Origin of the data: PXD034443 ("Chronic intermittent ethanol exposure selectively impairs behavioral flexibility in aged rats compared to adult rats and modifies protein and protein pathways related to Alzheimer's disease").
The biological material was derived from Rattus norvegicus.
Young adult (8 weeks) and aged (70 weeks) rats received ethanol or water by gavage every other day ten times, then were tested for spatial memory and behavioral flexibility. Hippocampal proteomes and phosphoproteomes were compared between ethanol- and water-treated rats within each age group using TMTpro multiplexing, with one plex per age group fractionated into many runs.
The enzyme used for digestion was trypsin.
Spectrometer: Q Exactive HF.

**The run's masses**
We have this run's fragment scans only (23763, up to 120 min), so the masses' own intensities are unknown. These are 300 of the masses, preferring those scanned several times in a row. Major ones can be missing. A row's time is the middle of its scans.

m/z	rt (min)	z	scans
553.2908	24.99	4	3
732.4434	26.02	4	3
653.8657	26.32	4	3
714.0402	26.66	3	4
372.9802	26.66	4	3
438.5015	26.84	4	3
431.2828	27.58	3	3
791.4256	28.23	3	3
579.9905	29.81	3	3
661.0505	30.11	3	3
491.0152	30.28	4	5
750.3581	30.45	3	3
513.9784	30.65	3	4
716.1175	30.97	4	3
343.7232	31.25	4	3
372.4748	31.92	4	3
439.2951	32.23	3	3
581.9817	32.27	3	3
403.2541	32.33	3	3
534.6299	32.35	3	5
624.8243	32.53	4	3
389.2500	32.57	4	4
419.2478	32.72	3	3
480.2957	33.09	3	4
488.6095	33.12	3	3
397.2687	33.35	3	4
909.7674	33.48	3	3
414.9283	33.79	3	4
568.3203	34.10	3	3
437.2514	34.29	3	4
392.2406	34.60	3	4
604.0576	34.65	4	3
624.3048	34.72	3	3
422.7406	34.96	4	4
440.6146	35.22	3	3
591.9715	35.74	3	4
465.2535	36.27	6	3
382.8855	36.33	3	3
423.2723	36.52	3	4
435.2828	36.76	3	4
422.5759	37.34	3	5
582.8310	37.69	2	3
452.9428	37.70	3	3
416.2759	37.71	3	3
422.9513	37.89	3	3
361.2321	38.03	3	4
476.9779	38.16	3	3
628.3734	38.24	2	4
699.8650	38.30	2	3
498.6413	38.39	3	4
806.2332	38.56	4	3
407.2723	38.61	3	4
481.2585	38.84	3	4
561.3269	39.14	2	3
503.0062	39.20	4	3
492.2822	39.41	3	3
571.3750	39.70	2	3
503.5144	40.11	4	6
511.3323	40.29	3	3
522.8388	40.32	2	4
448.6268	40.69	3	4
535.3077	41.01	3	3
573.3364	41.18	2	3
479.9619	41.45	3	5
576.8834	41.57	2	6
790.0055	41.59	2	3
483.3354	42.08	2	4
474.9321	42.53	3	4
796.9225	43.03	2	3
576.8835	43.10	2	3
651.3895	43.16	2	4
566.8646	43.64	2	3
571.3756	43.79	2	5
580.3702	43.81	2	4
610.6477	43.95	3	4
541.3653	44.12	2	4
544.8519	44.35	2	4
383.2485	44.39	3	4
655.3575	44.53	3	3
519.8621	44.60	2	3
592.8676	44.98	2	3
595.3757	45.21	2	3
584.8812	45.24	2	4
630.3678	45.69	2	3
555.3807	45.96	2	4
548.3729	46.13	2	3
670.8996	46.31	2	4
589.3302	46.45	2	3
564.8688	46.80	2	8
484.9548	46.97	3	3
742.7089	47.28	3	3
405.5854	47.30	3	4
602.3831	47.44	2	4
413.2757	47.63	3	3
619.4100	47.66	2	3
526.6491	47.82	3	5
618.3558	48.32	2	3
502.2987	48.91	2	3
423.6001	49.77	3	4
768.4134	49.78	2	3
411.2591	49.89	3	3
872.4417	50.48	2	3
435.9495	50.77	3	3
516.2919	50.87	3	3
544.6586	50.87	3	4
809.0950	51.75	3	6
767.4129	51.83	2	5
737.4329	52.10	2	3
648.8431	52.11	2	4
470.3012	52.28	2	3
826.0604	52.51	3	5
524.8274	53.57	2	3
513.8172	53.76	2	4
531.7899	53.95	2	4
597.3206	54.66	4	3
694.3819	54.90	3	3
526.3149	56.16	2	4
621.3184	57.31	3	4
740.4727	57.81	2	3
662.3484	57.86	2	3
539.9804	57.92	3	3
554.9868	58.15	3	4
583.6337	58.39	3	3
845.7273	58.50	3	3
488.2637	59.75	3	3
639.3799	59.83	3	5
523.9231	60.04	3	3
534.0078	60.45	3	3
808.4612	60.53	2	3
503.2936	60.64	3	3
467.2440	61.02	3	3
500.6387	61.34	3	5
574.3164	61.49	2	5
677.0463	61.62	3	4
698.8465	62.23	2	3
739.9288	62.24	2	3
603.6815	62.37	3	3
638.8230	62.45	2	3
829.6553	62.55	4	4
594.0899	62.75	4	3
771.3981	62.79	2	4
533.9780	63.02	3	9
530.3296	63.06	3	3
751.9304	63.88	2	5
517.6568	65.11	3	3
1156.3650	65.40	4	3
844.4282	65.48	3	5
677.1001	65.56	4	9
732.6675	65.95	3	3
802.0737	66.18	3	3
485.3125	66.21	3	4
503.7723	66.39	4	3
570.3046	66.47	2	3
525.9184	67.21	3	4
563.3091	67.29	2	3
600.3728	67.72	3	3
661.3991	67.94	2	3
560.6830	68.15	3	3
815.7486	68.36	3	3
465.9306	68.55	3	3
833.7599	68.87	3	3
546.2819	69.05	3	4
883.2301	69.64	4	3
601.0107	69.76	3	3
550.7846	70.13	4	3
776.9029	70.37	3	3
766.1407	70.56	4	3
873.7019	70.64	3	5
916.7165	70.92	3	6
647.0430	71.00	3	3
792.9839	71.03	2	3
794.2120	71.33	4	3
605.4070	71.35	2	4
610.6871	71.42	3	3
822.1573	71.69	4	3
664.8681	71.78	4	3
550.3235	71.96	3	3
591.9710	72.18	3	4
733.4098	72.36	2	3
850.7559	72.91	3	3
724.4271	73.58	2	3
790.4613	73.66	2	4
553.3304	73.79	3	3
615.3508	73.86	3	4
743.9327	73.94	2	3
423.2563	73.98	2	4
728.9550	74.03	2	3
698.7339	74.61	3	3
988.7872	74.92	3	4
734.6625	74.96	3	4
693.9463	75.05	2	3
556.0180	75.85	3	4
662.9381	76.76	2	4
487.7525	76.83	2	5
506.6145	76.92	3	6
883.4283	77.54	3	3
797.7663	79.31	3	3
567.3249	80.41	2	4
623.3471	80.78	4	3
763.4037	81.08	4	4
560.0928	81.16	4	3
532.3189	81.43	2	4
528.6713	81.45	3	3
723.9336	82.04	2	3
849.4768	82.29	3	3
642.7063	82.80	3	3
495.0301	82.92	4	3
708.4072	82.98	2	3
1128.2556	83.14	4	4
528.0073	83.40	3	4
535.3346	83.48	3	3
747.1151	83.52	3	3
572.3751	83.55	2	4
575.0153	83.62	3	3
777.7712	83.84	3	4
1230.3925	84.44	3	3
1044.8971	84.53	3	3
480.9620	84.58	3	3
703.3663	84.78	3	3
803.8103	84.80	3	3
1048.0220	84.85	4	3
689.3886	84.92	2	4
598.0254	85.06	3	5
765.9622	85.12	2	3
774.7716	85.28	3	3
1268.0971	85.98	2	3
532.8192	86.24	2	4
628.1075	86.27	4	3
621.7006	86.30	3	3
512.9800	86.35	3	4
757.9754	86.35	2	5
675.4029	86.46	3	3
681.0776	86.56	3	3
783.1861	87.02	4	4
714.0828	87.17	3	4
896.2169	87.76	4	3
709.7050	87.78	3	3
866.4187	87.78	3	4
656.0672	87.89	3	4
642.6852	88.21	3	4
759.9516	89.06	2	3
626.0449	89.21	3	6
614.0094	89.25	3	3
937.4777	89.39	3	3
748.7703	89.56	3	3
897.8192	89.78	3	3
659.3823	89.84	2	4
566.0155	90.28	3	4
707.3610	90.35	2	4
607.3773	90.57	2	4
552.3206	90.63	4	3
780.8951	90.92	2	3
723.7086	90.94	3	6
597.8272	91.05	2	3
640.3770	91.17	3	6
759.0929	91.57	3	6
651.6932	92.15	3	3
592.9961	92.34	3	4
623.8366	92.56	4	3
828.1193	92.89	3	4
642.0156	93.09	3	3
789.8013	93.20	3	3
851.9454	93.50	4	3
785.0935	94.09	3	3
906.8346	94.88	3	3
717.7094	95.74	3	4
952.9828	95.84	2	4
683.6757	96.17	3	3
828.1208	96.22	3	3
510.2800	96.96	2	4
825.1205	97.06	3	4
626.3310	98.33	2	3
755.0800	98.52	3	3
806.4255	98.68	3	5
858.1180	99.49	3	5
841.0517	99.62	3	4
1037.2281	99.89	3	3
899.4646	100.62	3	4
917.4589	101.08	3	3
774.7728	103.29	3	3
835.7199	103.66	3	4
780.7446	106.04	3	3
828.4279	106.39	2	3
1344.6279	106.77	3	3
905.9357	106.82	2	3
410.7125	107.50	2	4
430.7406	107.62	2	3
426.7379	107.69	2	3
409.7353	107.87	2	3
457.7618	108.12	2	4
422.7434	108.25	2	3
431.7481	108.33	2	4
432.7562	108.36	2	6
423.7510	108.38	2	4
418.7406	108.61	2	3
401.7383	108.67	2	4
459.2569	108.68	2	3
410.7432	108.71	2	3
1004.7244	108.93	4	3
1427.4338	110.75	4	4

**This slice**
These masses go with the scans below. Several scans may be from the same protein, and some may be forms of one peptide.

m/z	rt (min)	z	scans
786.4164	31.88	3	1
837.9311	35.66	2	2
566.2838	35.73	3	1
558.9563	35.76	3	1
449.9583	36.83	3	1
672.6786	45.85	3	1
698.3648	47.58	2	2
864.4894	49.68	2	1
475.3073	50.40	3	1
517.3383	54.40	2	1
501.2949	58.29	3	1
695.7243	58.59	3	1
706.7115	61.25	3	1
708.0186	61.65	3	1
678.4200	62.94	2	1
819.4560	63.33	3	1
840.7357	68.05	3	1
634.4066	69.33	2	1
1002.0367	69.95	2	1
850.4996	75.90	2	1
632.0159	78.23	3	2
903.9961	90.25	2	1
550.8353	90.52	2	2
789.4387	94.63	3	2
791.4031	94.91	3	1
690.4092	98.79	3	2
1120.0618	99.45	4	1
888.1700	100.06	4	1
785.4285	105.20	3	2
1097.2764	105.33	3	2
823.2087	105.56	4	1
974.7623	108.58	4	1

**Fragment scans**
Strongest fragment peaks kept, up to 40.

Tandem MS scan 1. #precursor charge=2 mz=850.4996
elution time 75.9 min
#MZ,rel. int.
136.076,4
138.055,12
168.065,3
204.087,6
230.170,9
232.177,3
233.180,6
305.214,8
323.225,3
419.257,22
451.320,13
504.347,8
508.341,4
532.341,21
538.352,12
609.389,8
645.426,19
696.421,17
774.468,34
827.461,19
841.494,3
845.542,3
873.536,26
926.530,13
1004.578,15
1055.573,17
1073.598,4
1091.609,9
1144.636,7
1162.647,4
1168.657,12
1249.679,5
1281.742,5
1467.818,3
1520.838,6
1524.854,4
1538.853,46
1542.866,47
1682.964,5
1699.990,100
Assignments: 451.320 is y(1), 538.352 is y(2), 609.389 is y(3), 696.421 is y(4), 827.461 is y(5), 926.530 is y(6), 1055.573 is y(7), 1168.657 is y(8), 1281.742 is y(9), 419.257 is b(1), 532.341 is b(2), 645.426 is b(3), 774.468 is b(4), 873.536 is b(5), 1004.578 is b(6), 1091.609 is b(7), 1162.647 is b(8), 1249.679 is b(9), 1073.598 is b(7)-H2O, 1144.636 is b(8)-H2O, 504.347 is a(2), 845.542 is a(5), 841.494 is p-H2O^2, 1699.990 is p, 305.214 is tag ion
What it could be:
#1 (tmtpro)-NIIEVMSASK(tmtpro): confident

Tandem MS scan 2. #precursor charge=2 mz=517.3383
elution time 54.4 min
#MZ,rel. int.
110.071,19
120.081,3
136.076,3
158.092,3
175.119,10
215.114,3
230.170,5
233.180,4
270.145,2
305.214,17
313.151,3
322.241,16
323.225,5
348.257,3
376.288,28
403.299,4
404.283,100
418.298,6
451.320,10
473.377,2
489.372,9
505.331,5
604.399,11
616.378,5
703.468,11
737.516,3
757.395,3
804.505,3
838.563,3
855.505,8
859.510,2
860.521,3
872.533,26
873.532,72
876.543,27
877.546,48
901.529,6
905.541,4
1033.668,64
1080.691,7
Assignments: 175.119 is y(1), 616.378 is y(6), 418.298 is b(1), 505.331 is b(2), 604.399 is b(3), 703.468 is b(4), 158.092 is y(1)-NH3, 215.114 is y(2)-NH3, 1033.668 is p, 305.214 is tag ion
What it could be:
#1 (tmtpro)-LSVVVGR: probable

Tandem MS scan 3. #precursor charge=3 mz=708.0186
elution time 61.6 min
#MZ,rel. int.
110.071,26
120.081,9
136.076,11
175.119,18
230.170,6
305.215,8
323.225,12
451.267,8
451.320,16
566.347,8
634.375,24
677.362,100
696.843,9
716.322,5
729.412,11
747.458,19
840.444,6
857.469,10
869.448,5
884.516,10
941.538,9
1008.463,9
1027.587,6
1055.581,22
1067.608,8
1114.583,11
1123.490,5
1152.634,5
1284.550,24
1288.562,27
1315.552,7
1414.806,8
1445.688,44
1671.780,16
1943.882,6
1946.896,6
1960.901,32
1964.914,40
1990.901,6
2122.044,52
Assignments: 175.119 is y(1), 451.267 is y(3), 677.362 is y(5), 1008.463 is y(8), 1123.490 is y(9), 696.843 is y(11)^2, 1114.583 is b(6), 1445.688 is b(9), 1671.780 is b(11), 869.448 is b(4)-NH3, 2122.044 is p, 120.081 is imm(F), 136.076 is imm(Y), 305.215 is tag ion
What it could be:
#1 (tmtpro)-YFDRIN(deam)ESDPEYLR: probable

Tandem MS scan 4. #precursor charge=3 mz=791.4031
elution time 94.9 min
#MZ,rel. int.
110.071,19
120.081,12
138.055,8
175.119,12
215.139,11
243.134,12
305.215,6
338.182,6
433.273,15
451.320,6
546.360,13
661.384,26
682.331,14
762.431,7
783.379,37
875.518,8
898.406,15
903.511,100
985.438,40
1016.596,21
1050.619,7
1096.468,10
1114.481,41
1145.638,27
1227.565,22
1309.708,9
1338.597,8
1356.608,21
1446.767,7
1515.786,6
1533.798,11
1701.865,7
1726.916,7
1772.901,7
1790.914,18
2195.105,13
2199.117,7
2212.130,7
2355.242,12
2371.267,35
Assignments: 175.119 is y(1), 338.182 is y(2), 682.331 is y(5), 783.379 is y(6), 898.406 is y(7), 985.438 is y(8), 1114.481 is y(9), 1227.565 is y(10), 1356.608 is y(11), 433.273 is b(1), 546.360 is b(2), 661.384 is b(3), 903.511 is b(5), 1016.596 is b(6), 1145.638 is b(7), 1096.468 is y(9)-H2O, 1338.597 is y(11)-H2O, 875.518 is a(5), 215.139 is int(EL-CO), 243.134 is int(EL), 305.215 is tag ion
What it could be:
#1 (tmtpro)-QIDELIEIESDTGTWYR: confident

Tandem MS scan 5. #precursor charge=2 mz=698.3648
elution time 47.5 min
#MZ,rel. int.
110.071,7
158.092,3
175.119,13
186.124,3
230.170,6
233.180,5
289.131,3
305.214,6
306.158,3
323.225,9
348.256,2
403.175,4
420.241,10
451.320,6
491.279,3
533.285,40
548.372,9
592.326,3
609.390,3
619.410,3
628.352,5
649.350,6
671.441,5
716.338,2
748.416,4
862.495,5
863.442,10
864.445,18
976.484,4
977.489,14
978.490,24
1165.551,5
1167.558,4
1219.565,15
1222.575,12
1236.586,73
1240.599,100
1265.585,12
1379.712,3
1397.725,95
Assignments: 175.119 is y(1), 306.158 is y(2), 533.285 is y(4), 976.484 is y(9), 420.241 is b(1), 491.279 is b(2), 592.326 is b(3), 649.350 is b(4), 748.416 is b(5), 863.442 is b(6), 158.092 is y(1)-NH3, 289.131 is y(2)-NH3, 403.175 is y(3)-NH3, 305.214 is tag ion
What it could be:
#1 (tmtpro)-DATGVDINMR: confident

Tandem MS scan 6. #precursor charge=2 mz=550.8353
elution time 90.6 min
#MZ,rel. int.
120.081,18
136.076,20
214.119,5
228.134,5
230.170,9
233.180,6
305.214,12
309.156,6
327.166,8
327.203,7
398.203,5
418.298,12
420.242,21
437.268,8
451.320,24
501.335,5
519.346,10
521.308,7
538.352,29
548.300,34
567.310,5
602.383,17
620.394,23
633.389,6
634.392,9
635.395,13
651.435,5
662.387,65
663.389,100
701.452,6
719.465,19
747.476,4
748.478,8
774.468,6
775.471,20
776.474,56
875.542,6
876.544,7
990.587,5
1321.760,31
Assignments: 451.320 is y(1), 538.352 is y(2), 651.435 is y(3), 748.478 is y(4), 228.134 is a(3), 305.214 is tag ion
What it could be:
#1 (ac)-AAAPPLSK(tmtpro): likely

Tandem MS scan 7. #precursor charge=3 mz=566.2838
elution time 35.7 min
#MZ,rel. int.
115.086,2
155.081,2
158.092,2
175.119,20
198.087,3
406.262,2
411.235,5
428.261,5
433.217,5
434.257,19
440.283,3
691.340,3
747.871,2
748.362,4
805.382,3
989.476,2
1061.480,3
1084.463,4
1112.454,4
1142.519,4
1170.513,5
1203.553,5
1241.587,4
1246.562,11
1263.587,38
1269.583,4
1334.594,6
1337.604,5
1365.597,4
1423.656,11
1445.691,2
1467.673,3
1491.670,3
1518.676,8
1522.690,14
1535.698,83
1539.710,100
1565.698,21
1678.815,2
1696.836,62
Assignments: none
What it could be: no confident match

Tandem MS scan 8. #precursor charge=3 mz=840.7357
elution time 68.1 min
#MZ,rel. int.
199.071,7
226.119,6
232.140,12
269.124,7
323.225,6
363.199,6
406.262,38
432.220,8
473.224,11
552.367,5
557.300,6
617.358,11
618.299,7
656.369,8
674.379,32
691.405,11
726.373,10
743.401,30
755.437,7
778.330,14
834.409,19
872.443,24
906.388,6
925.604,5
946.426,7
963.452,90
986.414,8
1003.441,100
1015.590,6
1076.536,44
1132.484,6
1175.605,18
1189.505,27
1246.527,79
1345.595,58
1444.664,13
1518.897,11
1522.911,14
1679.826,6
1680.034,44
Assignments: 232.140 is y(2), 432.220 is y(4), 618.299 is y(5), 778.330 is y(6), 906.388 is y(7), 1003.441 is y(8), 1132.484 is y(9), 1189.505 is y(10), 1246.527 is y(11), 1345.595 is y(12), 1444.664 is y(13), 406.262 is b(1), 617.358 is b(3), 674.379 is b(4), 834.409 is b(5), 963.452 is b(6), 1076.536 is b(7), 1175.605 is b(8), 986.414 is y(8)-NH3, 656.369 is b(4)-H2O, 946.426 is b(6)-NH3, 226.119 is int(PQ), 269.124 is int(PNG)
What it could be:
#1 (tmtpro)-TPNGC(cam)ELVVGGEPQC(cam)WAEGR: confident

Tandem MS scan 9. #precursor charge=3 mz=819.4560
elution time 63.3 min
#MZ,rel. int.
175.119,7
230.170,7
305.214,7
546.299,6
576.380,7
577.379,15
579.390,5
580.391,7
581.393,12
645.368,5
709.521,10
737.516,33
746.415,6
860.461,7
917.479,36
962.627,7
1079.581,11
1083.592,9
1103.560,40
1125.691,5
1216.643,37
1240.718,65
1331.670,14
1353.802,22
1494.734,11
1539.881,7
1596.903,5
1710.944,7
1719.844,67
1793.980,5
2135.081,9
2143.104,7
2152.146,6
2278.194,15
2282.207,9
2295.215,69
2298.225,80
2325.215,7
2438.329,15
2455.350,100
Assignments: 175.119 is y(1), 546.299 is y(5), 645.368 is y(6), 746.415 is y(7), 860.461 is y(8), 917.479 is y(9), 1103.560 is y(10), 1216.643 is y(11), 1331.670 is y(12), 1494.734 is y(13), 1719.844 is y(15), 737.516 is b(1), 962.627 is b(3), 1125.691 is b(4), 1240.718 is b(5), 1353.802 is b(6), 1539.881 is b(7), 1596.903 is b(8), 1710.944 is b(9), 1793.980 is b(10)-H2O, 709.521 is a(1), 305.214 is tag ion
What it could be:
#1 (tmtpro)-K(tmtpro)PQYDIWGNTVNVASR: confident

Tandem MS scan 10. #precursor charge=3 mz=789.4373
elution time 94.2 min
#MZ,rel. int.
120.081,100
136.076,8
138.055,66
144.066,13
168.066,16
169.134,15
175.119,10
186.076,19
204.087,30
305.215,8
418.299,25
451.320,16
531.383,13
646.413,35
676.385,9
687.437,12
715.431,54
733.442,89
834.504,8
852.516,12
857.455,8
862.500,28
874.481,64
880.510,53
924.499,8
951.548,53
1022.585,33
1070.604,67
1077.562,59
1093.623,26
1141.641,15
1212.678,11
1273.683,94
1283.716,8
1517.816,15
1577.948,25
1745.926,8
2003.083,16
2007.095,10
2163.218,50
Assignments: 175.119 is y(1), 874.481 is y(8), 1070.604 is y(10), 1141.641 is y(11), 1212.678 is y(12), 1283.716 is y(13), 1745.926 is y(17), 418.299 is b(1), 531.383 is b(2), 646.413 is b(3), 733.442 is b(4), 880.510 is b(5), 951.548 is b(6), 1022.585 is b(7), 1093.623 is b(8), 857.455 is y(8)-NH3, 715.431 is b(4)-H2O, 862.500 is b(5)-H2O, 852.516 is a(5), 138.055 is oxonium HexNAc fragment, 144.066 is oxonium HexNAc fragment, 168.066 is oxonium HexNAc-2H2O, 186.076 is oxonium HexNAc-H2O, 204.087 is oxonium HexNAc, 2163.218 is Y0, 120.081 is imm(F), 305.215 is tag ion
What it could be:
#1 (tmtpro)-ILDSFAAAPVPMSTAVLR and O-linked sugar of composition HexNAc1 (+203.079 Da), position not fixed by the fragments: probable

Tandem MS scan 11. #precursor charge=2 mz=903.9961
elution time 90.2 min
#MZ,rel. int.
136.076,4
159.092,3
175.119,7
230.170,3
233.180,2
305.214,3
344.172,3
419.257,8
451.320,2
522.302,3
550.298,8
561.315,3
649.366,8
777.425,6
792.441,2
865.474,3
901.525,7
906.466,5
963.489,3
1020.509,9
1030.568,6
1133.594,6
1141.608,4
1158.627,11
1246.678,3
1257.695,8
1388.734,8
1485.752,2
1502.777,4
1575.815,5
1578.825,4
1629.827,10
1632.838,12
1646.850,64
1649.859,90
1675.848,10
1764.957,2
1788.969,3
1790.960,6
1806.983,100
Assignments: 175.119 is y(1), 561.315 is y(4), 901.525 is y(8), 1030.568 is y(9), 1158.627 is y(10), 1257.695 is y(11), 1388.734 is y(12), 419.257 is b(1), 550.298 is b(2), 649.366 is b(3), 777.425 is b(4), 906.466 is b(5), 963.489 is b(6), 1020.509 is b(7), 1133.594 is b(8), 1246.678 is b(9), 344.172 is y(2)-NH3, 1141.608 is y(10)-NH3, 522.302 is a(2), 1806.983 is p, 159.092 is imm(W), 305.214 is tag ion
What it could be:
#1 (tmtpro)-NMVQEGGLLSLWR: confident

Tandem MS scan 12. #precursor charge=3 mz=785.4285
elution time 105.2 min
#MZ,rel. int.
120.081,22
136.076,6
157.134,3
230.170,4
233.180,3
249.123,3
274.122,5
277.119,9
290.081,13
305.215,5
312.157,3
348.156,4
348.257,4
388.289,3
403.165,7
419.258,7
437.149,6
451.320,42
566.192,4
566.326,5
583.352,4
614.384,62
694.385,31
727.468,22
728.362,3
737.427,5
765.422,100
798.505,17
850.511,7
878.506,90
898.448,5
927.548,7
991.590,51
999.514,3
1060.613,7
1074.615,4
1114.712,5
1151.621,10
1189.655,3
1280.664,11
Assignments: 451.320 is y(1), 614.384 is y(2), 727.468 is y(3), 798.505 is y(4), 927.548 is y(5), 1074.615 is y(6), 419.258 is b(1), 566.326 is b(2), 694.385 is b(3), 765.422 is b(4), 878.506 is b(5), 991.590 is b(6), 1151.621 is b(7), 1280.664 is b(8), 737.427 is a(4), 850.511 is a(5), 249.123 is int(EF-CO), 274.122 is int(LC(cam)), 277.119 is int(EF), 290.081 is int(C(cam)E), 348.156 is int(FEA), 403.165 is int(LC(cam)E), 437.149 is int(C(cam)EF), 566.192 is int(C(cam)EFE), 120.081 is imm(F), 136.076 is imm(Y), 305.215 is tag ion
What it could be:
#1 (tmtpro)-NFQAILC(cam)EFEALYK(tmtpro): confident

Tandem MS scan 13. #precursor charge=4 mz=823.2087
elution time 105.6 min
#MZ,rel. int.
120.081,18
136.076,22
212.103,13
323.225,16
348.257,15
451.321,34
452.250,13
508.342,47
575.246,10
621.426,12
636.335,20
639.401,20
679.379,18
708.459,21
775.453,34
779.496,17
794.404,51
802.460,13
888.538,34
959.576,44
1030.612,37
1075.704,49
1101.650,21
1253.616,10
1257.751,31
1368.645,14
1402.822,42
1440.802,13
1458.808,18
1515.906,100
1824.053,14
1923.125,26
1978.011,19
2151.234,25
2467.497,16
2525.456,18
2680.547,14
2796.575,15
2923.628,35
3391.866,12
Assignments: 451.321 is y(1), 508.342 is y(2), 621.426 is y(3), 708.459 is y(4), 779.496 is y(5), 1257.751 is y(11), 775.453 is b(4), 888.538 is b(5), 959.576 is b(6), 1030.612 is b(7), 1101.650 is b(8), 1458.808 is b(11), 1440.802 is b(11)-H2O, 212.103 is int(GPG)
What it could be:
#1 (tmtpro)-LDEILAAAQQTISASESPGPGGLASLGK(tmtpro): probable

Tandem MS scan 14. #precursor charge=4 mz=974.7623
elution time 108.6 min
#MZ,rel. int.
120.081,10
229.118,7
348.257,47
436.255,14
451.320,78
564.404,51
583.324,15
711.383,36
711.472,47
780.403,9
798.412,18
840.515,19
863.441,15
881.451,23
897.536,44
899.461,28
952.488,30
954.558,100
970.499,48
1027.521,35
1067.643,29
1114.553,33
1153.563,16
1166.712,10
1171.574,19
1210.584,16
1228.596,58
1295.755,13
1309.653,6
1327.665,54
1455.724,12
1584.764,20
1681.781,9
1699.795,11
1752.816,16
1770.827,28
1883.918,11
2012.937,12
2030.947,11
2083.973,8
Assignments: 451.320 is y(1), 564.404 is y(2), 711.472 is y(3), 840.515 is y(4), 897.536 is y(5), 954.558 is y(6), 1067.643 is y(7), 1166.712 is y(8), 1295.755 is y(9), 436.255 is b(1), 583.324 is b(2), 711.383 is b(3), 798.412 is b(4), 899.461 is b(5), 970.499 is b(6), 1027.521 is b(7), 1114.553 is b(8), 1171.574 is b(9), 1228.596 is b(10), 1327.665 is b(11), 1455.724 is b(12), 1584.764 is b(13), 1699.795 is b(14), 1770.827 is b(15), 1883.918 is b(16), 2030.947 is b(17), 780.403 is b(4)-H2O, 881.451 is b(5)-H2O, 952.488 is b(6)-H2O, 1153.563 is b(9)-H2O, 1210.584 is b(10)-H2O, 1309.653 is b(11)-H2O, 1681.781 is b(14)-H2O, 1752.816 is b(15)-H2O, 2012.937 is b(17)-H2O, 2083.973 is b(18)-H2O, 229.118 is int(VE), 120.081 is imm(F)
What it could be:
#1 (tmtpro)-MFQSTAGSGGVQEDALM(ox)AVSTLVEVLGGEFLK(tmtpro): confident

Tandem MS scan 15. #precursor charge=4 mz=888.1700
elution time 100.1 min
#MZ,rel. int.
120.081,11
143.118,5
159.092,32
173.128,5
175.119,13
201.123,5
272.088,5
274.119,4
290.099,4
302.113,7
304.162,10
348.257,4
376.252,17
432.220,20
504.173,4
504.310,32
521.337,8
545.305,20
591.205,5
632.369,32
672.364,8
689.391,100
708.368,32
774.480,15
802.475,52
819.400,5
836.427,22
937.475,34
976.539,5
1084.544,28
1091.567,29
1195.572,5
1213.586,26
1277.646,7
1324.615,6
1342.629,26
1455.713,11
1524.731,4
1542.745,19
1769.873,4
Assignments: 175.119 is y(1), 304.162 is y(2), 432.220 is y(3), 545.305 is y(4), 708.368 is y(5), 836.427 is y(6), 937.475 is y(7), 1084.544 is y(8), 1213.586 is y(9), 1342.629 is y(10), 1455.713 is y(11), 1542.745 is y(12), 1769.873 is y(15), 376.252 is b(1), 504.310 is b(2), 632.369 is b(3), 689.391 is b(4), 802.475 is b(5), 976.539 is b(7), 1091.567 is b(8), 1277.646 is b(9), 819.400 is y(6)-NH3, 1195.572 is y(9)-H2O, 1324.615 is y(10)-H2O, 1524.731 is y(12)-H2O, 672.364 is b(4)-NH3, 348.257 is a(1), 774.480 is a(5), 173.128 is int(IS-CO), 201.123 is int(IS), 272.088 is int(SSD-H2O), 274.119 is int(DW-CO), 290.099 is int(SSD), 302.113 is int(DW), 504.173 is int(SDWD), 120.081 is imm(F), 159.092 is imm(W)
What it could be:
#1 (tmtpro)-AQQGISSDWDSDADGGLSLEEFTQYLQER: confident

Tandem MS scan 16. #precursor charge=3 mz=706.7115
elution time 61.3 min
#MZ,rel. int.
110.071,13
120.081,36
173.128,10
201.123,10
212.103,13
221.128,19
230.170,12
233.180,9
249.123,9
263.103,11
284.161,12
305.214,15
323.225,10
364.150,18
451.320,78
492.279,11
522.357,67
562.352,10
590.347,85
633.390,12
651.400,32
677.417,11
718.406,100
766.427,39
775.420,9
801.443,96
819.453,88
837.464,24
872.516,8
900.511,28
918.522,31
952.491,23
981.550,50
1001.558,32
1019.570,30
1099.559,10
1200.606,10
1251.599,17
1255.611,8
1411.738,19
Assignments: 451.320 is y(1), 522.357 is y(2), 651.400 is y(3), 766.427 is y(4), 837.464 is y(5), 952.491 is y(6), 1099.559 is y(7), 1200.606 is y(8), 590.347 is b(3), 718.406 is b(4), 819.453 is b(5), 918.522 is b(6), 1019.570 is b(7), 633.390 is y(3)-H2O, 801.443 is b(5)-H2O, 900.511 is b(6)-H2O, 1001.558 is b(7)-H2O, 562.352 is a(3), 173.128 is int(TV-CO), 201.123 is int(TV), 221.128 is int(TF-CO), 249.123 is int(TF), 263.103 is int(FD), 364.150 is int(TFD), 120.081 is imm(F), 305.214 is tag ion
What it could be:
#1 (tmtpro)-GEVQTVTFDADEAK(tmtpro): confident

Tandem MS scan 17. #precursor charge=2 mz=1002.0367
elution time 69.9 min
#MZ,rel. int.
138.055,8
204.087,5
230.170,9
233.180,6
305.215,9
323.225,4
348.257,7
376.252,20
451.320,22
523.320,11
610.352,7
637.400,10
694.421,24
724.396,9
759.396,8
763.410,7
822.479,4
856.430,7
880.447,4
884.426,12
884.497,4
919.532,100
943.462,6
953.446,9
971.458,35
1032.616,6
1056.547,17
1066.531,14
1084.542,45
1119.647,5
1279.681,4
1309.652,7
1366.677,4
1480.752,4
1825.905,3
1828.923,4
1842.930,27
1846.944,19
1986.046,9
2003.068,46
Assignments: 451.320 is y(1), 637.400 is y(2), 694.421 is y(3), 822.479 is y(4), 919.532 is y(5), 1032.616 is y(6), 1119.647 is y(7), 1279.681 is y(8), 1480.752 is y(10), 376.252 is b(1), 523.320 is b(2), 610.352 is b(3), 724.396 is b(4), 884.426 is b(5), 971.458 is b(6), 1084.542 is b(7), 1309.652 is b(9), 1366.677 is b(10), 953.446 is b(6)-H2O, 1066.531 is b(7)-H2O, 348.257 is a(1), 856.430 is a(5), 943.462 is a(6), 1056.547 is a(7), 2003.068 is p, 305.215 is tag ion
What it could be:
#1 (tmtpro)-AFSNC(cam)SLPQGWK(tmtpro): confident

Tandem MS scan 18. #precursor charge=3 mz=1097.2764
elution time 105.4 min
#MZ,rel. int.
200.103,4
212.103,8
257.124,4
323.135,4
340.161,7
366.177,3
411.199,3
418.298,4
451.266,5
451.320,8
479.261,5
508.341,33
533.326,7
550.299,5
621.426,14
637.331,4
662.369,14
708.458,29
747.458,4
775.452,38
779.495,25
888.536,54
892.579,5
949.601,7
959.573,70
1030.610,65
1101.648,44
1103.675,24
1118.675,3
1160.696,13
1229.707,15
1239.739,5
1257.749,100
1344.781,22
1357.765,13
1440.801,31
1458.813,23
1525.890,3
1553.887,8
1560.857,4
The same neutral mass as scan 13, at another charge and at about the same time. The peaks in common include scan 13's b(8), b(11), y(1), y(2), y(3), y(4), y(5) and y(11).
Assignments: 451.320 is y(1), 508.341 is y(2), 621.426 is y(3), 708.458 is y(4), 779.495 is y(5), 892.579 is y(6), 949.601 is y(7), 1103.675 is y(9), 1160.696 is y(10), 1257.749 is y(11), 1344.781 is y(12), 1560.857 is y(14), 418.298 is b(1), 533.326 is b(2), 662.369 is b(3), 775.452 is b(4), 888.536 is b(5), 959.573 is b(6), 1030.610 is b(7), 1101.648 is b(8), 1229.707 is b(9), 1357.765 is b(10), 1458.813 is b(11), 1239.739 is y(11)-H2O, 1440.801 is b(11)-H2O, 1553.887 is b(12)-H2O, 747.458 is a(4), 200.103 is int(AQ), 212.103 is int(GPG), 257.124 is int(QQ), 366.177 is int(PGPGG), 479.261 is int(PGPGGL)
What it could be:
#1 (tmtpro)-LDEILAAAQQTISASESPGPGGLASLGK(tmtpro): confident

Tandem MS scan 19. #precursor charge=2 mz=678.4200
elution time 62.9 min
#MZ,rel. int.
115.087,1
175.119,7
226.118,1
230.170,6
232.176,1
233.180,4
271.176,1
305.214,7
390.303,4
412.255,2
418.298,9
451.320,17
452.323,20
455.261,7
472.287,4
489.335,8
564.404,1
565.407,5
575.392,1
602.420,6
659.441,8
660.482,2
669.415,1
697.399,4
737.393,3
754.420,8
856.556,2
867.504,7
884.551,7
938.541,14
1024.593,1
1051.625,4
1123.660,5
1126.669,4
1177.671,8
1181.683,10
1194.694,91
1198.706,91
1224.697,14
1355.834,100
Assignments: 175.119 is y(1), 472.287 is y(4), 697.399 is y(6), 754.420 is y(7), 867.504 is y(8), 938.541 is y(9), 418.298 is b(1), 489.335 is b(2), 602.420 is b(3), 659.441 is b(4), 884.551 is b(6), 271.176 is y(2)-NH3, 455.261 is y(4)-NH3, 737.393 is y(7)-NH3, 390.303 is a(1), 856.556 is a(6), 669.415 is p-H2O^2, 1355.834 is p, 305.214 is tag ion
What it could be:
#1 (tmtpro)-LALGPQPSLR: confident

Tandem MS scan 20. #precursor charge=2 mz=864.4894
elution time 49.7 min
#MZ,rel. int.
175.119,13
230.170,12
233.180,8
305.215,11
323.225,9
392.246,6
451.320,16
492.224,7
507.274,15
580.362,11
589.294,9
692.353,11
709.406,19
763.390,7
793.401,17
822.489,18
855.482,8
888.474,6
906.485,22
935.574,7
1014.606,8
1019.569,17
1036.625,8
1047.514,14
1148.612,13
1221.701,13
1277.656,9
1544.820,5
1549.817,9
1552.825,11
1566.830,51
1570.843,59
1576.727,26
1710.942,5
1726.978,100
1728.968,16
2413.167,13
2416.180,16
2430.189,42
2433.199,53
Assignments: 451.320 is y(1), 580.362 is y(2), 709.406 is y(3), 822.489 is y(4), 935.574 is y(5), 1036.625 is y(6), 1221.701 is y(8), 392.246 is b(1), 507.274 is b(2), 692.353 is b(4), 793.401 is b(5), 906.485 is b(6), 1019.569 is b(7), 1148.612 is b(8), 1277.656 is b(9), 888.474 is b(6)-H2O, 855.482 is p-H2O^2, 305.215 is tag ion
What it could be:
#1 (tmtpro)-SN(deam)GQTIIEEK(tmtpro): confident

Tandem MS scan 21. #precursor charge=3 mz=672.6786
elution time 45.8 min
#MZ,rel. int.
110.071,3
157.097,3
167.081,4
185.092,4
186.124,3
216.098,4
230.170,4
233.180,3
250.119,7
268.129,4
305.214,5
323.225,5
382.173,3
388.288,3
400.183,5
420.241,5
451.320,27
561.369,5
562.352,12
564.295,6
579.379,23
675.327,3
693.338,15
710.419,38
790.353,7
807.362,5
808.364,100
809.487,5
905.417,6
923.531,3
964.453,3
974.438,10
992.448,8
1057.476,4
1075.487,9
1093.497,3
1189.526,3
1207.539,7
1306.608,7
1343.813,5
Assignments: 451.320 is y(1), 579.379 is y(2), 710.419 is y(3), 809.487 is y(4), 923.531 is y(5), 420.241 is b(1), 564.295 is b(3), 693.338 is b(4), 808.364 is b(5), 905.417 is b(6), 992.448 is b(7), 1093.497 is b(8), 1207.539 is b(9), 1306.608 is b(10), 561.369 is y(2)-H2O, 562.352 is y(2)-NH3, 675.327 is b(4)-H2O, 790.353 is b(5)-H2O, 974.438 is b(7)-H2O, 1075.487 is b(8)-H2O, 1189.526 is b(9)-H2O, 964.453 is a(7), 157.097 is int(PS-CO), 167.081 is int(PS-H2O), 185.092 is int(PS), 216.098 is int(TN), 400.183 is int(PSTN), 305.214 is tag ion
What it could be:
#1 (tmtpro)-DGSEDPSTNVMQK(tmtpro): confident

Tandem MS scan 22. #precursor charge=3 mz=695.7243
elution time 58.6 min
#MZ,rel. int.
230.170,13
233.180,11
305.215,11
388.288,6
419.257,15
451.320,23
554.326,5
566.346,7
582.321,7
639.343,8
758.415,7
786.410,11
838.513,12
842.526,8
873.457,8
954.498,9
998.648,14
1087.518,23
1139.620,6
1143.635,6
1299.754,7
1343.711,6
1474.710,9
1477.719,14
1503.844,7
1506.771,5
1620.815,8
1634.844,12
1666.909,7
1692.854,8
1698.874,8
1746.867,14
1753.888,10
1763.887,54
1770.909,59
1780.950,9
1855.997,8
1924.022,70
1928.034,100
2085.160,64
Assignments: 451.320 is y(1), 566.346 is y(2), 998.648 is y(3), 1299.754 is y(5), 1503.844 is y(7), 1666.909 is y(8), 419.257 is b(1), 582.321 is b(2), 639.343 is b(3), 786.410 is b(4), 1087.518 is b(6), 1634.844 is b(8), 554.326 is a(2), 758.415 is a(4), 2085.160 is p, 305.215 is tag ion
What it could be:
#1 (tmtpro)-NYGFWDK(tmtpro)DK(tmtpro): confident

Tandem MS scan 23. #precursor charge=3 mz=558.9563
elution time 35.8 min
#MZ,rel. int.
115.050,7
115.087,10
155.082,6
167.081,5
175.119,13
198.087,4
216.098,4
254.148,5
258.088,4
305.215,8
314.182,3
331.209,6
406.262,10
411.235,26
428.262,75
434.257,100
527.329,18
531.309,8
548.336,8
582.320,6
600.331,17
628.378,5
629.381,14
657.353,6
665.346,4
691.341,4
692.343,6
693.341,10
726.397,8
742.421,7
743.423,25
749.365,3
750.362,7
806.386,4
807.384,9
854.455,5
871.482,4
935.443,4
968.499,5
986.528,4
Assignments: 175.119 is y(1), 331.209 is y(3), 428.262 is y(4), 527.329 is y(5), 628.378 is y(6), 742.421 is y(7), 434.257 is b(1), 531.309 is b(2), 691.341 is b(3), 314.182 is y(3)-NH3, 411.235 is y(4)-NH3, 406.262 is a(1), 115.050 is int(GG), 155.082 is int(PG), 198.087 is int(NT-H2O), 216.098 is int(NT), 254.148 is int(VPG), 258.088 is int(PC(cam)), 305.215 is tag ion
What it could be:
#1 (tmtpro)-EPC(cam)GGQNTVPGVR: confident

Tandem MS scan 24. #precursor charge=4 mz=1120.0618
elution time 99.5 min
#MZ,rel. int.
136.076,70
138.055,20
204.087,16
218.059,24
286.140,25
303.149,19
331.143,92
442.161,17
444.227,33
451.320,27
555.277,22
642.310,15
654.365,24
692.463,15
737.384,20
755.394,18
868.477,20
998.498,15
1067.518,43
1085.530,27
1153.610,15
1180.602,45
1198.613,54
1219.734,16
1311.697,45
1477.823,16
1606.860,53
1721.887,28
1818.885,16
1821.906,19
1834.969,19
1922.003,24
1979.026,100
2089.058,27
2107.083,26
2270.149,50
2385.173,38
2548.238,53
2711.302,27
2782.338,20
Assignments: 451.320 is y(1), 692.463 is y(3), 1219.734 is y(7), 1477.823 is y(9), 1606.860 is y(10), 1721.887 is y(11), 1834.969 is y(12), 1922.003 is y(13), 1979.026 is y(14), 2107.083 is y(15), 2270.149 is y(16), 2385.173 is y(17), 2548.238 is y(18), 2711.302 is y(19), 2782.338 is y(20), 218.059 is b(2), 331.143 is b(3), 444.227 is b(4), 654.365 is b(6), 998.498 is b(9), 1085.530 is b(10), 1198.613 is b(11), 1311.697 is b(12), 2089.058 is y(15)-H2O, 1067.518 is b(10)-H2O, 1180.602 is b(11)-H2O, 303.149 is a(3), 286.140 is int(LGD), 442.161 is int(YYD), 555.277 is int(PISQE), 642.310 is int(PISQES), 136.076 is imm(Y)
What it could be:
#1 C(cam)GILPISQESLILGDVAYYDYQGSLDEEEERIELQK(tmtpro): confident

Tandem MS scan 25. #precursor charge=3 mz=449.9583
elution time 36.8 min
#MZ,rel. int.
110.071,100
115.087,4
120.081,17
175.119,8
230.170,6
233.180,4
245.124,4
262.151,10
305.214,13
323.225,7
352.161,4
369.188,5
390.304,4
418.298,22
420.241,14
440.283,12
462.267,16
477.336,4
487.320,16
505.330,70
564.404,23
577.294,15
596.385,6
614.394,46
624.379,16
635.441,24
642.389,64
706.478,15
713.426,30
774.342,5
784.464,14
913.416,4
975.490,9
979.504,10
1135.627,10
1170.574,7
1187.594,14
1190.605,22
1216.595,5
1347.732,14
Assignments: 564.404 is y(2), 635.441 is y(3), 706.478 is y(4), 418.298 is b(1), 505.330 is b(2), 642.389 is b(3), 713.426 is b(4), 784.464 is b(5), 487.320 is b(2)-H2O, 624.379 is b(3)-H2O, 390.304 is a(1), 477.336 is a(2), 614.394 is a(3), 110.071 is imm(H), 305.214 is tag ion
What it could be:
#1 (tmtpro)-LSHAALK(tmtpro): confident

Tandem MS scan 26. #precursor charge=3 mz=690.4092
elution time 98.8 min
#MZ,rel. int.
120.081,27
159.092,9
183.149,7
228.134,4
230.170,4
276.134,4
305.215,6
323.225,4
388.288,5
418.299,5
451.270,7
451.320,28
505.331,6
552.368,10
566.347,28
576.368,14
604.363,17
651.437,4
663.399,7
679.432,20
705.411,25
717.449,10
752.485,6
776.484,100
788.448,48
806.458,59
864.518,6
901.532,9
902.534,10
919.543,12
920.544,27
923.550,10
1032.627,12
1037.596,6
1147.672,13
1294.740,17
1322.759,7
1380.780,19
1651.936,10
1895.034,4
Assignments: 451.320 is y(1), 566.347 is y(2), 679.432 is y(3), 776.484 is y(4), 923.550 is y(5), 1037.596 is y(6), 505.331 is b(2), 576.368 is b(3), 705.411 is b(4), 806.458 is b(5), 919.543 is b(6), 1032.627 is b(7), 788.448 is b(5)-H2O, 901.532 is b(6)-H2O, 228.134 is int(LN), 120.081 is imm(F), 305.215 is tag ion
What it could be:
#1 (tmtpro)-SLAETLLNFPLDK(tmtpro): confident

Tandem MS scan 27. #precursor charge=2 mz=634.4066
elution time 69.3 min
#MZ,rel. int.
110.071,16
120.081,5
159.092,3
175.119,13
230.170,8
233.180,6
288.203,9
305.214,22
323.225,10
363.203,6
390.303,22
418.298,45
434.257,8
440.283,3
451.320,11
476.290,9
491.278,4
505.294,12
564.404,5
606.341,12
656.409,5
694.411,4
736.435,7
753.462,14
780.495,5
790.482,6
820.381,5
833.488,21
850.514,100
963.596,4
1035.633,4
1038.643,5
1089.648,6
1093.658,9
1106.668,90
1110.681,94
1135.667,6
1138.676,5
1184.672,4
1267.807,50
Assignments: 175.119 is y(1), 288.203 is y(2), 656.409 is y(6), 753.462 is y(7), 850.514 is y(8), 418.298 is b(1), 780.495 is b(5), 736.435 is y(7)-NH3, 833.488 is y(8)-NH3, 390.303 is a(1), 1267.807 is p, 363.203 is int(PPPA), 476.290 is int(PPPAI), 305.214 is tag ion
What it could be:
#1 (tmtpro)-LPPPAISLR: confident

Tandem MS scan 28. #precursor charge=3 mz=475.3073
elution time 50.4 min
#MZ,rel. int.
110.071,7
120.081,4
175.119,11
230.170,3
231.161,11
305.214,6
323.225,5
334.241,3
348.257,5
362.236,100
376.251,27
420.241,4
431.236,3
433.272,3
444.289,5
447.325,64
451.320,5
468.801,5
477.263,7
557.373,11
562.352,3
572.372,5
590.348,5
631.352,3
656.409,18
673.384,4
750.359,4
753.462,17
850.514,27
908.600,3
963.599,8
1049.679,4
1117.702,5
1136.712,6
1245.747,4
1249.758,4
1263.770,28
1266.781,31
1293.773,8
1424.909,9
Compared with scan 27, the neutral mass is about 156.10 Da heavier. Shared peaks include that scan's y(1), y(6), y(7) and y(8).
Assignments: 175.119 is y(1), 656.409 is y(6), 753.462 is y(7), 850.514 is y(8), 963.599 is y(9), 231.161 is b(1)^2, 468.801 is b(6)^2, 1049.679 is b(7), 1136.712 is b(8), 557.373 is b(2)-NH3, 305.214 is tag ion
What it could be:
#1 (tmtpro)-RLPPPAISLR: confident

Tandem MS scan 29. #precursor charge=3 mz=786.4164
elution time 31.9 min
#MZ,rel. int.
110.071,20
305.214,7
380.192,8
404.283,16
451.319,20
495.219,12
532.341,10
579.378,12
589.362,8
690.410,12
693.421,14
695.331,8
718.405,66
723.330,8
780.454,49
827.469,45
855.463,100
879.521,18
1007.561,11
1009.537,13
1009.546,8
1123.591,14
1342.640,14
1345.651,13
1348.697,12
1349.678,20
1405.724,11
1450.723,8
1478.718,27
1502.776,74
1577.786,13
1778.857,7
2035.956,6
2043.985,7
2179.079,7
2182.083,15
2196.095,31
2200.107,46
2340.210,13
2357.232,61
Assignments: 451.319 is y(1), 579.378 is y(2), 693.421 is y(3), 780.454 is y(4), 879.521 is y(5), 1123.591 is y(7), 1348.697 is y(9), 1405.724 is y(10), 1502.776 is y(11), 404.283 is b(1), 532.341 is b(2), 589.362 is b(3), 718.405 is b(4), 855.463 is b(5), 1009.537 is b(7), 1349.678 is b(10), 1478.718 is b(11), 1577.786 is b(12), 1778.857 is b(14), 690.410 is a(4), 827.469 is a(5), 1450.723 is a(11), 2357.232 is p, 380.192 is int(PGPQ), 495.219 is int(PGPQD), 110.071 is imm(H), 305.214 is tag ion
What it could be:
#1 (tmtpro)-VQGEHPGPQDEVSNQK(tmtpro): confident

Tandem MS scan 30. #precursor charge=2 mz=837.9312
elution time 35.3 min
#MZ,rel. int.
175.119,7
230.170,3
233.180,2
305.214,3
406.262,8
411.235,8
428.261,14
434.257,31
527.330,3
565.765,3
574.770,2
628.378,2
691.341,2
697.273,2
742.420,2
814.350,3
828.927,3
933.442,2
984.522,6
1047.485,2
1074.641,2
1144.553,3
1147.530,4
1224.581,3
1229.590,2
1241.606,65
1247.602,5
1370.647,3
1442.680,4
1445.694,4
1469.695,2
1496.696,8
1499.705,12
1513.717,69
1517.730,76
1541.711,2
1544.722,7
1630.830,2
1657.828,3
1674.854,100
The same neutral mass as scan 23, in a different charge state and at about the same time. Shared peaks include scan 23's b(1), b(3), y(1), y(4), y(5), y(6) and y(7).
Assignments: 175.119 is y(1), 428.261 is y(4), 527.330 is y(5), 628.378 is y(6), 742.420 is y(7), 984.522 is y(10), 1144.553 is y(11), 1241.606 is y(12), 434.257 is b(1), 691.341 is b(3), 933.442 is b(6), 1047.485 is b(7), 1247.602 is b(9), 411.235 is y(4)-NH3, 1224.581 is y(12)-NH3, 1229.590 is b(9)-H2O, 406.262 is a(1), 828.927 is p-H2O^2, 1674.854 is p, 305.214 is tag ion
What it could be:
#1 (tmtpro)-EPC(cam)GGQNTVPGVR: confident

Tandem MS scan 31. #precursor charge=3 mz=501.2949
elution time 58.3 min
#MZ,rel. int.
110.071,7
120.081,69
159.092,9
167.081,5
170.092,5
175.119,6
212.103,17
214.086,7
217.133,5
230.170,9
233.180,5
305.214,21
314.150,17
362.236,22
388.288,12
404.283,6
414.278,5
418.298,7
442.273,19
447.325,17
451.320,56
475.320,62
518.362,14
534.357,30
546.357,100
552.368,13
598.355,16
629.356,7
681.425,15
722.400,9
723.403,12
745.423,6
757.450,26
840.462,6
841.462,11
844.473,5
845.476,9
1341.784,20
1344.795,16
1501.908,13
Assignments: 451.320 is y(1), 598.355 is y(2), 745.423 is y(3), 362.236 is b(1), 475.320 is b(2), 546.357 is b(3), 757.450 is b(5), 534.357 is y(2)-CH4SO, 681.425 is y(3)-CH4SO, 447.325 is a(2), 518.362 is a(3), 212.103 is int(PN), 120.081 is imm(F), 305.214 is tag ion
What it could be:
#1 (tmtpro)-GIAPNFM(ox)K(tmtpro): probable
#2 (tmtpro)-GLAPNFM(ox)K(tmtpro): unlikely
Mass alone cannot separate the I and L versions.

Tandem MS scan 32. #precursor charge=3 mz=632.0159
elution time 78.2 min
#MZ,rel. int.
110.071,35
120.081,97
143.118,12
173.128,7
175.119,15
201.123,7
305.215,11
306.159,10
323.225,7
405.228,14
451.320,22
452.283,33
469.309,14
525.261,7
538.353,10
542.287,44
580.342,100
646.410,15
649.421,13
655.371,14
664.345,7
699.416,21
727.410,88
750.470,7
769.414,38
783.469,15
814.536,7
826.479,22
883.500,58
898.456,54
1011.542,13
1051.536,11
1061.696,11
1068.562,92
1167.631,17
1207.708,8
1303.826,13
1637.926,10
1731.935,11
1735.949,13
Assignments: 175.119 is y(1), 306.159 is y(2), 405.228 is y(3), 542.287 is y(4), 655.371 is y(5), 769.414 is y(6), 898.456 is y(7), 1011.542 is y(8), 1068.562 is y(9), 1167.631 is y(10), 452.283 is b(1), 580.342 is b(2), 727.410 is b(3), 826.479 is b(4), 883.500 is b(5), 525.261 is y(4)-NH3, 1051.536 is y(9)-NH3, 699.416 is a(3), 110.071 is imm(H), 120.081 is imm(F), 305.215 is tag ion
What it could be:
#1 (tmtpro)-FQFVGIENIHVMR: confident

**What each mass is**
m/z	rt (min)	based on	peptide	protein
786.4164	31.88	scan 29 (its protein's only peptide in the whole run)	(tmtpro)-VQGEHPGPQDEVSNQK(tmtpro)	Gsdme (rests on one peptide)
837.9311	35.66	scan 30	(tmtpro)-EPC(cam)GGQNTVPGVR	Hapln1
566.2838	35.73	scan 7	unlabelled	-
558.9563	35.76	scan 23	(tmtpro)-EPC(cam)GGQNTVPGVR	Hapln1
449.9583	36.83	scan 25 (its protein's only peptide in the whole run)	(tmtpro)-LSHAALK(tmtpro)	Phactr4 (rests on one peptide)
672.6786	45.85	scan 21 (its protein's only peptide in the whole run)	(tmtpro)-DGSEDPSTNVMQK(tmtpro)	Smg9 (rests on one peptide)
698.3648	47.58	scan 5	(tmtpro)-DATGVDINMR	Adcy2
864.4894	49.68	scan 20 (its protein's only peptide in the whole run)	(tmtpro)-SN(deam)GQTIIEEK(tmtpro)	Arhgef6 (rests on one peptide)
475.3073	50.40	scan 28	(tmtpro)-RLPPPAISLR	Shank1
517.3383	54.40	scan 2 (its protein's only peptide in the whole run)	(tmtpro)-LSVVVGR	Dop1b (rests on one peptide)
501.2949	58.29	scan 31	(tmtpro)-GIAPNFM(ox)K(tmtpro)	Slc25a23
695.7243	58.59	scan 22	(tmtpro)-NYGFWDK(tmtpro)DK(tmtpro)	Hapln1
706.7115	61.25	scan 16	(tmtpro)-GEVQTVTFDADEAK(tmtpro)	Col12a1
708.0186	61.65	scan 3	(tmtpro)-YFDRIN(deam)ESDPEYLR	Add3
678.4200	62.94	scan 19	(tmtpro)-LALGPQPSLR	Shank1
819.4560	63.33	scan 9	(tmtpro)-K(tmtpro)PQYDIWGNTVNVASR	Adcy2 (or a close relative)
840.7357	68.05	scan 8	(tmtpro)-TPNGC(cam)ELVVGGEPQC(cam)WAEGR	Asphd2
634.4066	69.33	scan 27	(tmtpro)-LPPPAISLR	Shank1
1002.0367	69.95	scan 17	(tmtpro)-AFSNC(cam)SLPQGWK(tmtpro)	Asphd2
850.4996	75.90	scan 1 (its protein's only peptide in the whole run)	(tmtpro)-NIIEVMSASK(tmtpro)	Ap3d1 (rests on one peptide)
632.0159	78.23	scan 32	(tmtpro)-FQFVGIENIHVMR	Mtmr6
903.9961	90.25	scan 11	(tmtpro)-NMVQEGGLLSLWR	Slc25a23
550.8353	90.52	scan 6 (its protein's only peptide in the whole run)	(ac)-AAAPPLSK(tmtpro) (uncertain)	Bud13, if the peptide is right (rests on one peptide)
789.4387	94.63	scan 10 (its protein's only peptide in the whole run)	(tmtpro)-ILDSFAAAPVPMSTAVLR + O-linked sugar of composition HexNAc1 (+203.079 Da) (site open)	Son (rests on one peptide)
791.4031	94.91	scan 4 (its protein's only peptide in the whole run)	(tmtpro)-QIDELIEIESDTGTWYR	Sv2c (rests on one peptide)
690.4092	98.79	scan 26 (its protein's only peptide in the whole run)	(tmtpro)-SLAETLLNFPLDK(tmtpro)	Exd2 (rests on one peptide)
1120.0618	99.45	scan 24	C(cam)GILPISQESLILGDVAYYDYQGSLDEEEERIELQK(tmtpro)	Add3
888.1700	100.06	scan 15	(tmtpro)-AQQGISSDWDSDADGGLSLEEFTQYLQER	Slc25a23
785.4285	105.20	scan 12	(tmtpro)-NFQAILC(cam)EFEALYK(tmtpro)	Asphd2
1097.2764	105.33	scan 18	(tmtpro)-LDEILAAAQQTISASESPGPGGLASLGK(tmtpro)	Shank1
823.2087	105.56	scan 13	(tmtpro)-LDEILAAAQQTISASESPGPGGLASLGK(tmtpro)	Shank1
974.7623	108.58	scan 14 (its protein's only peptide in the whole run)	(tmtpro)-MFQSTAGSGGVQEDALM(ox)AVSTLVEVLGGEFLK(tmtpro)	Kpnb1 (rests on one peptide)

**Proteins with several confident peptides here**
- Scans 3 and 24: 2 peptides of Gamma-adducin (Add3, Q62847). These scans cover residues 24-37 and 245-280 of its 705 residues.
- Scans 5 and 9: 2 peptides of Adenylate cyclase type 2 (Adcy2, P26769). These scans cover residues 373-382 and 1014-1029 of its 1090 residues. 1 of the peptides could also come from a close relative.
- Scans 8, 12 and 17: 3 peptides of Aspartate beta-hydroxylase domain-containing protein 2 (Asphd2, Q5HZW3). These scans cover residues 168-193 and 273-292 of its 343 residues.
- Scans 11, 15 and 31: 3 peptides of Mitochondrial adenyl nucleotide antiporter SLC25A23 (Slc25a23, M0R4V4). These scans cover residues 49-77, 230-242 and 436-443 of its 544 residues.
- Scans 13, 18, 19, 27 and 28: 4 peptides of SH3 and multiple ankyrin repeat domains protein 1 (Shank1, Q9WV48). These scans cover residues 776-785, 830-857 and 1047-1056 of its 2167 residues.
- Scans 22, 23 and 30: 2 peptides of Hyaluronan and proteoglycan link protein 1 (Hapln1, P03994). These scans cover residues 224-245 of its 354 residues.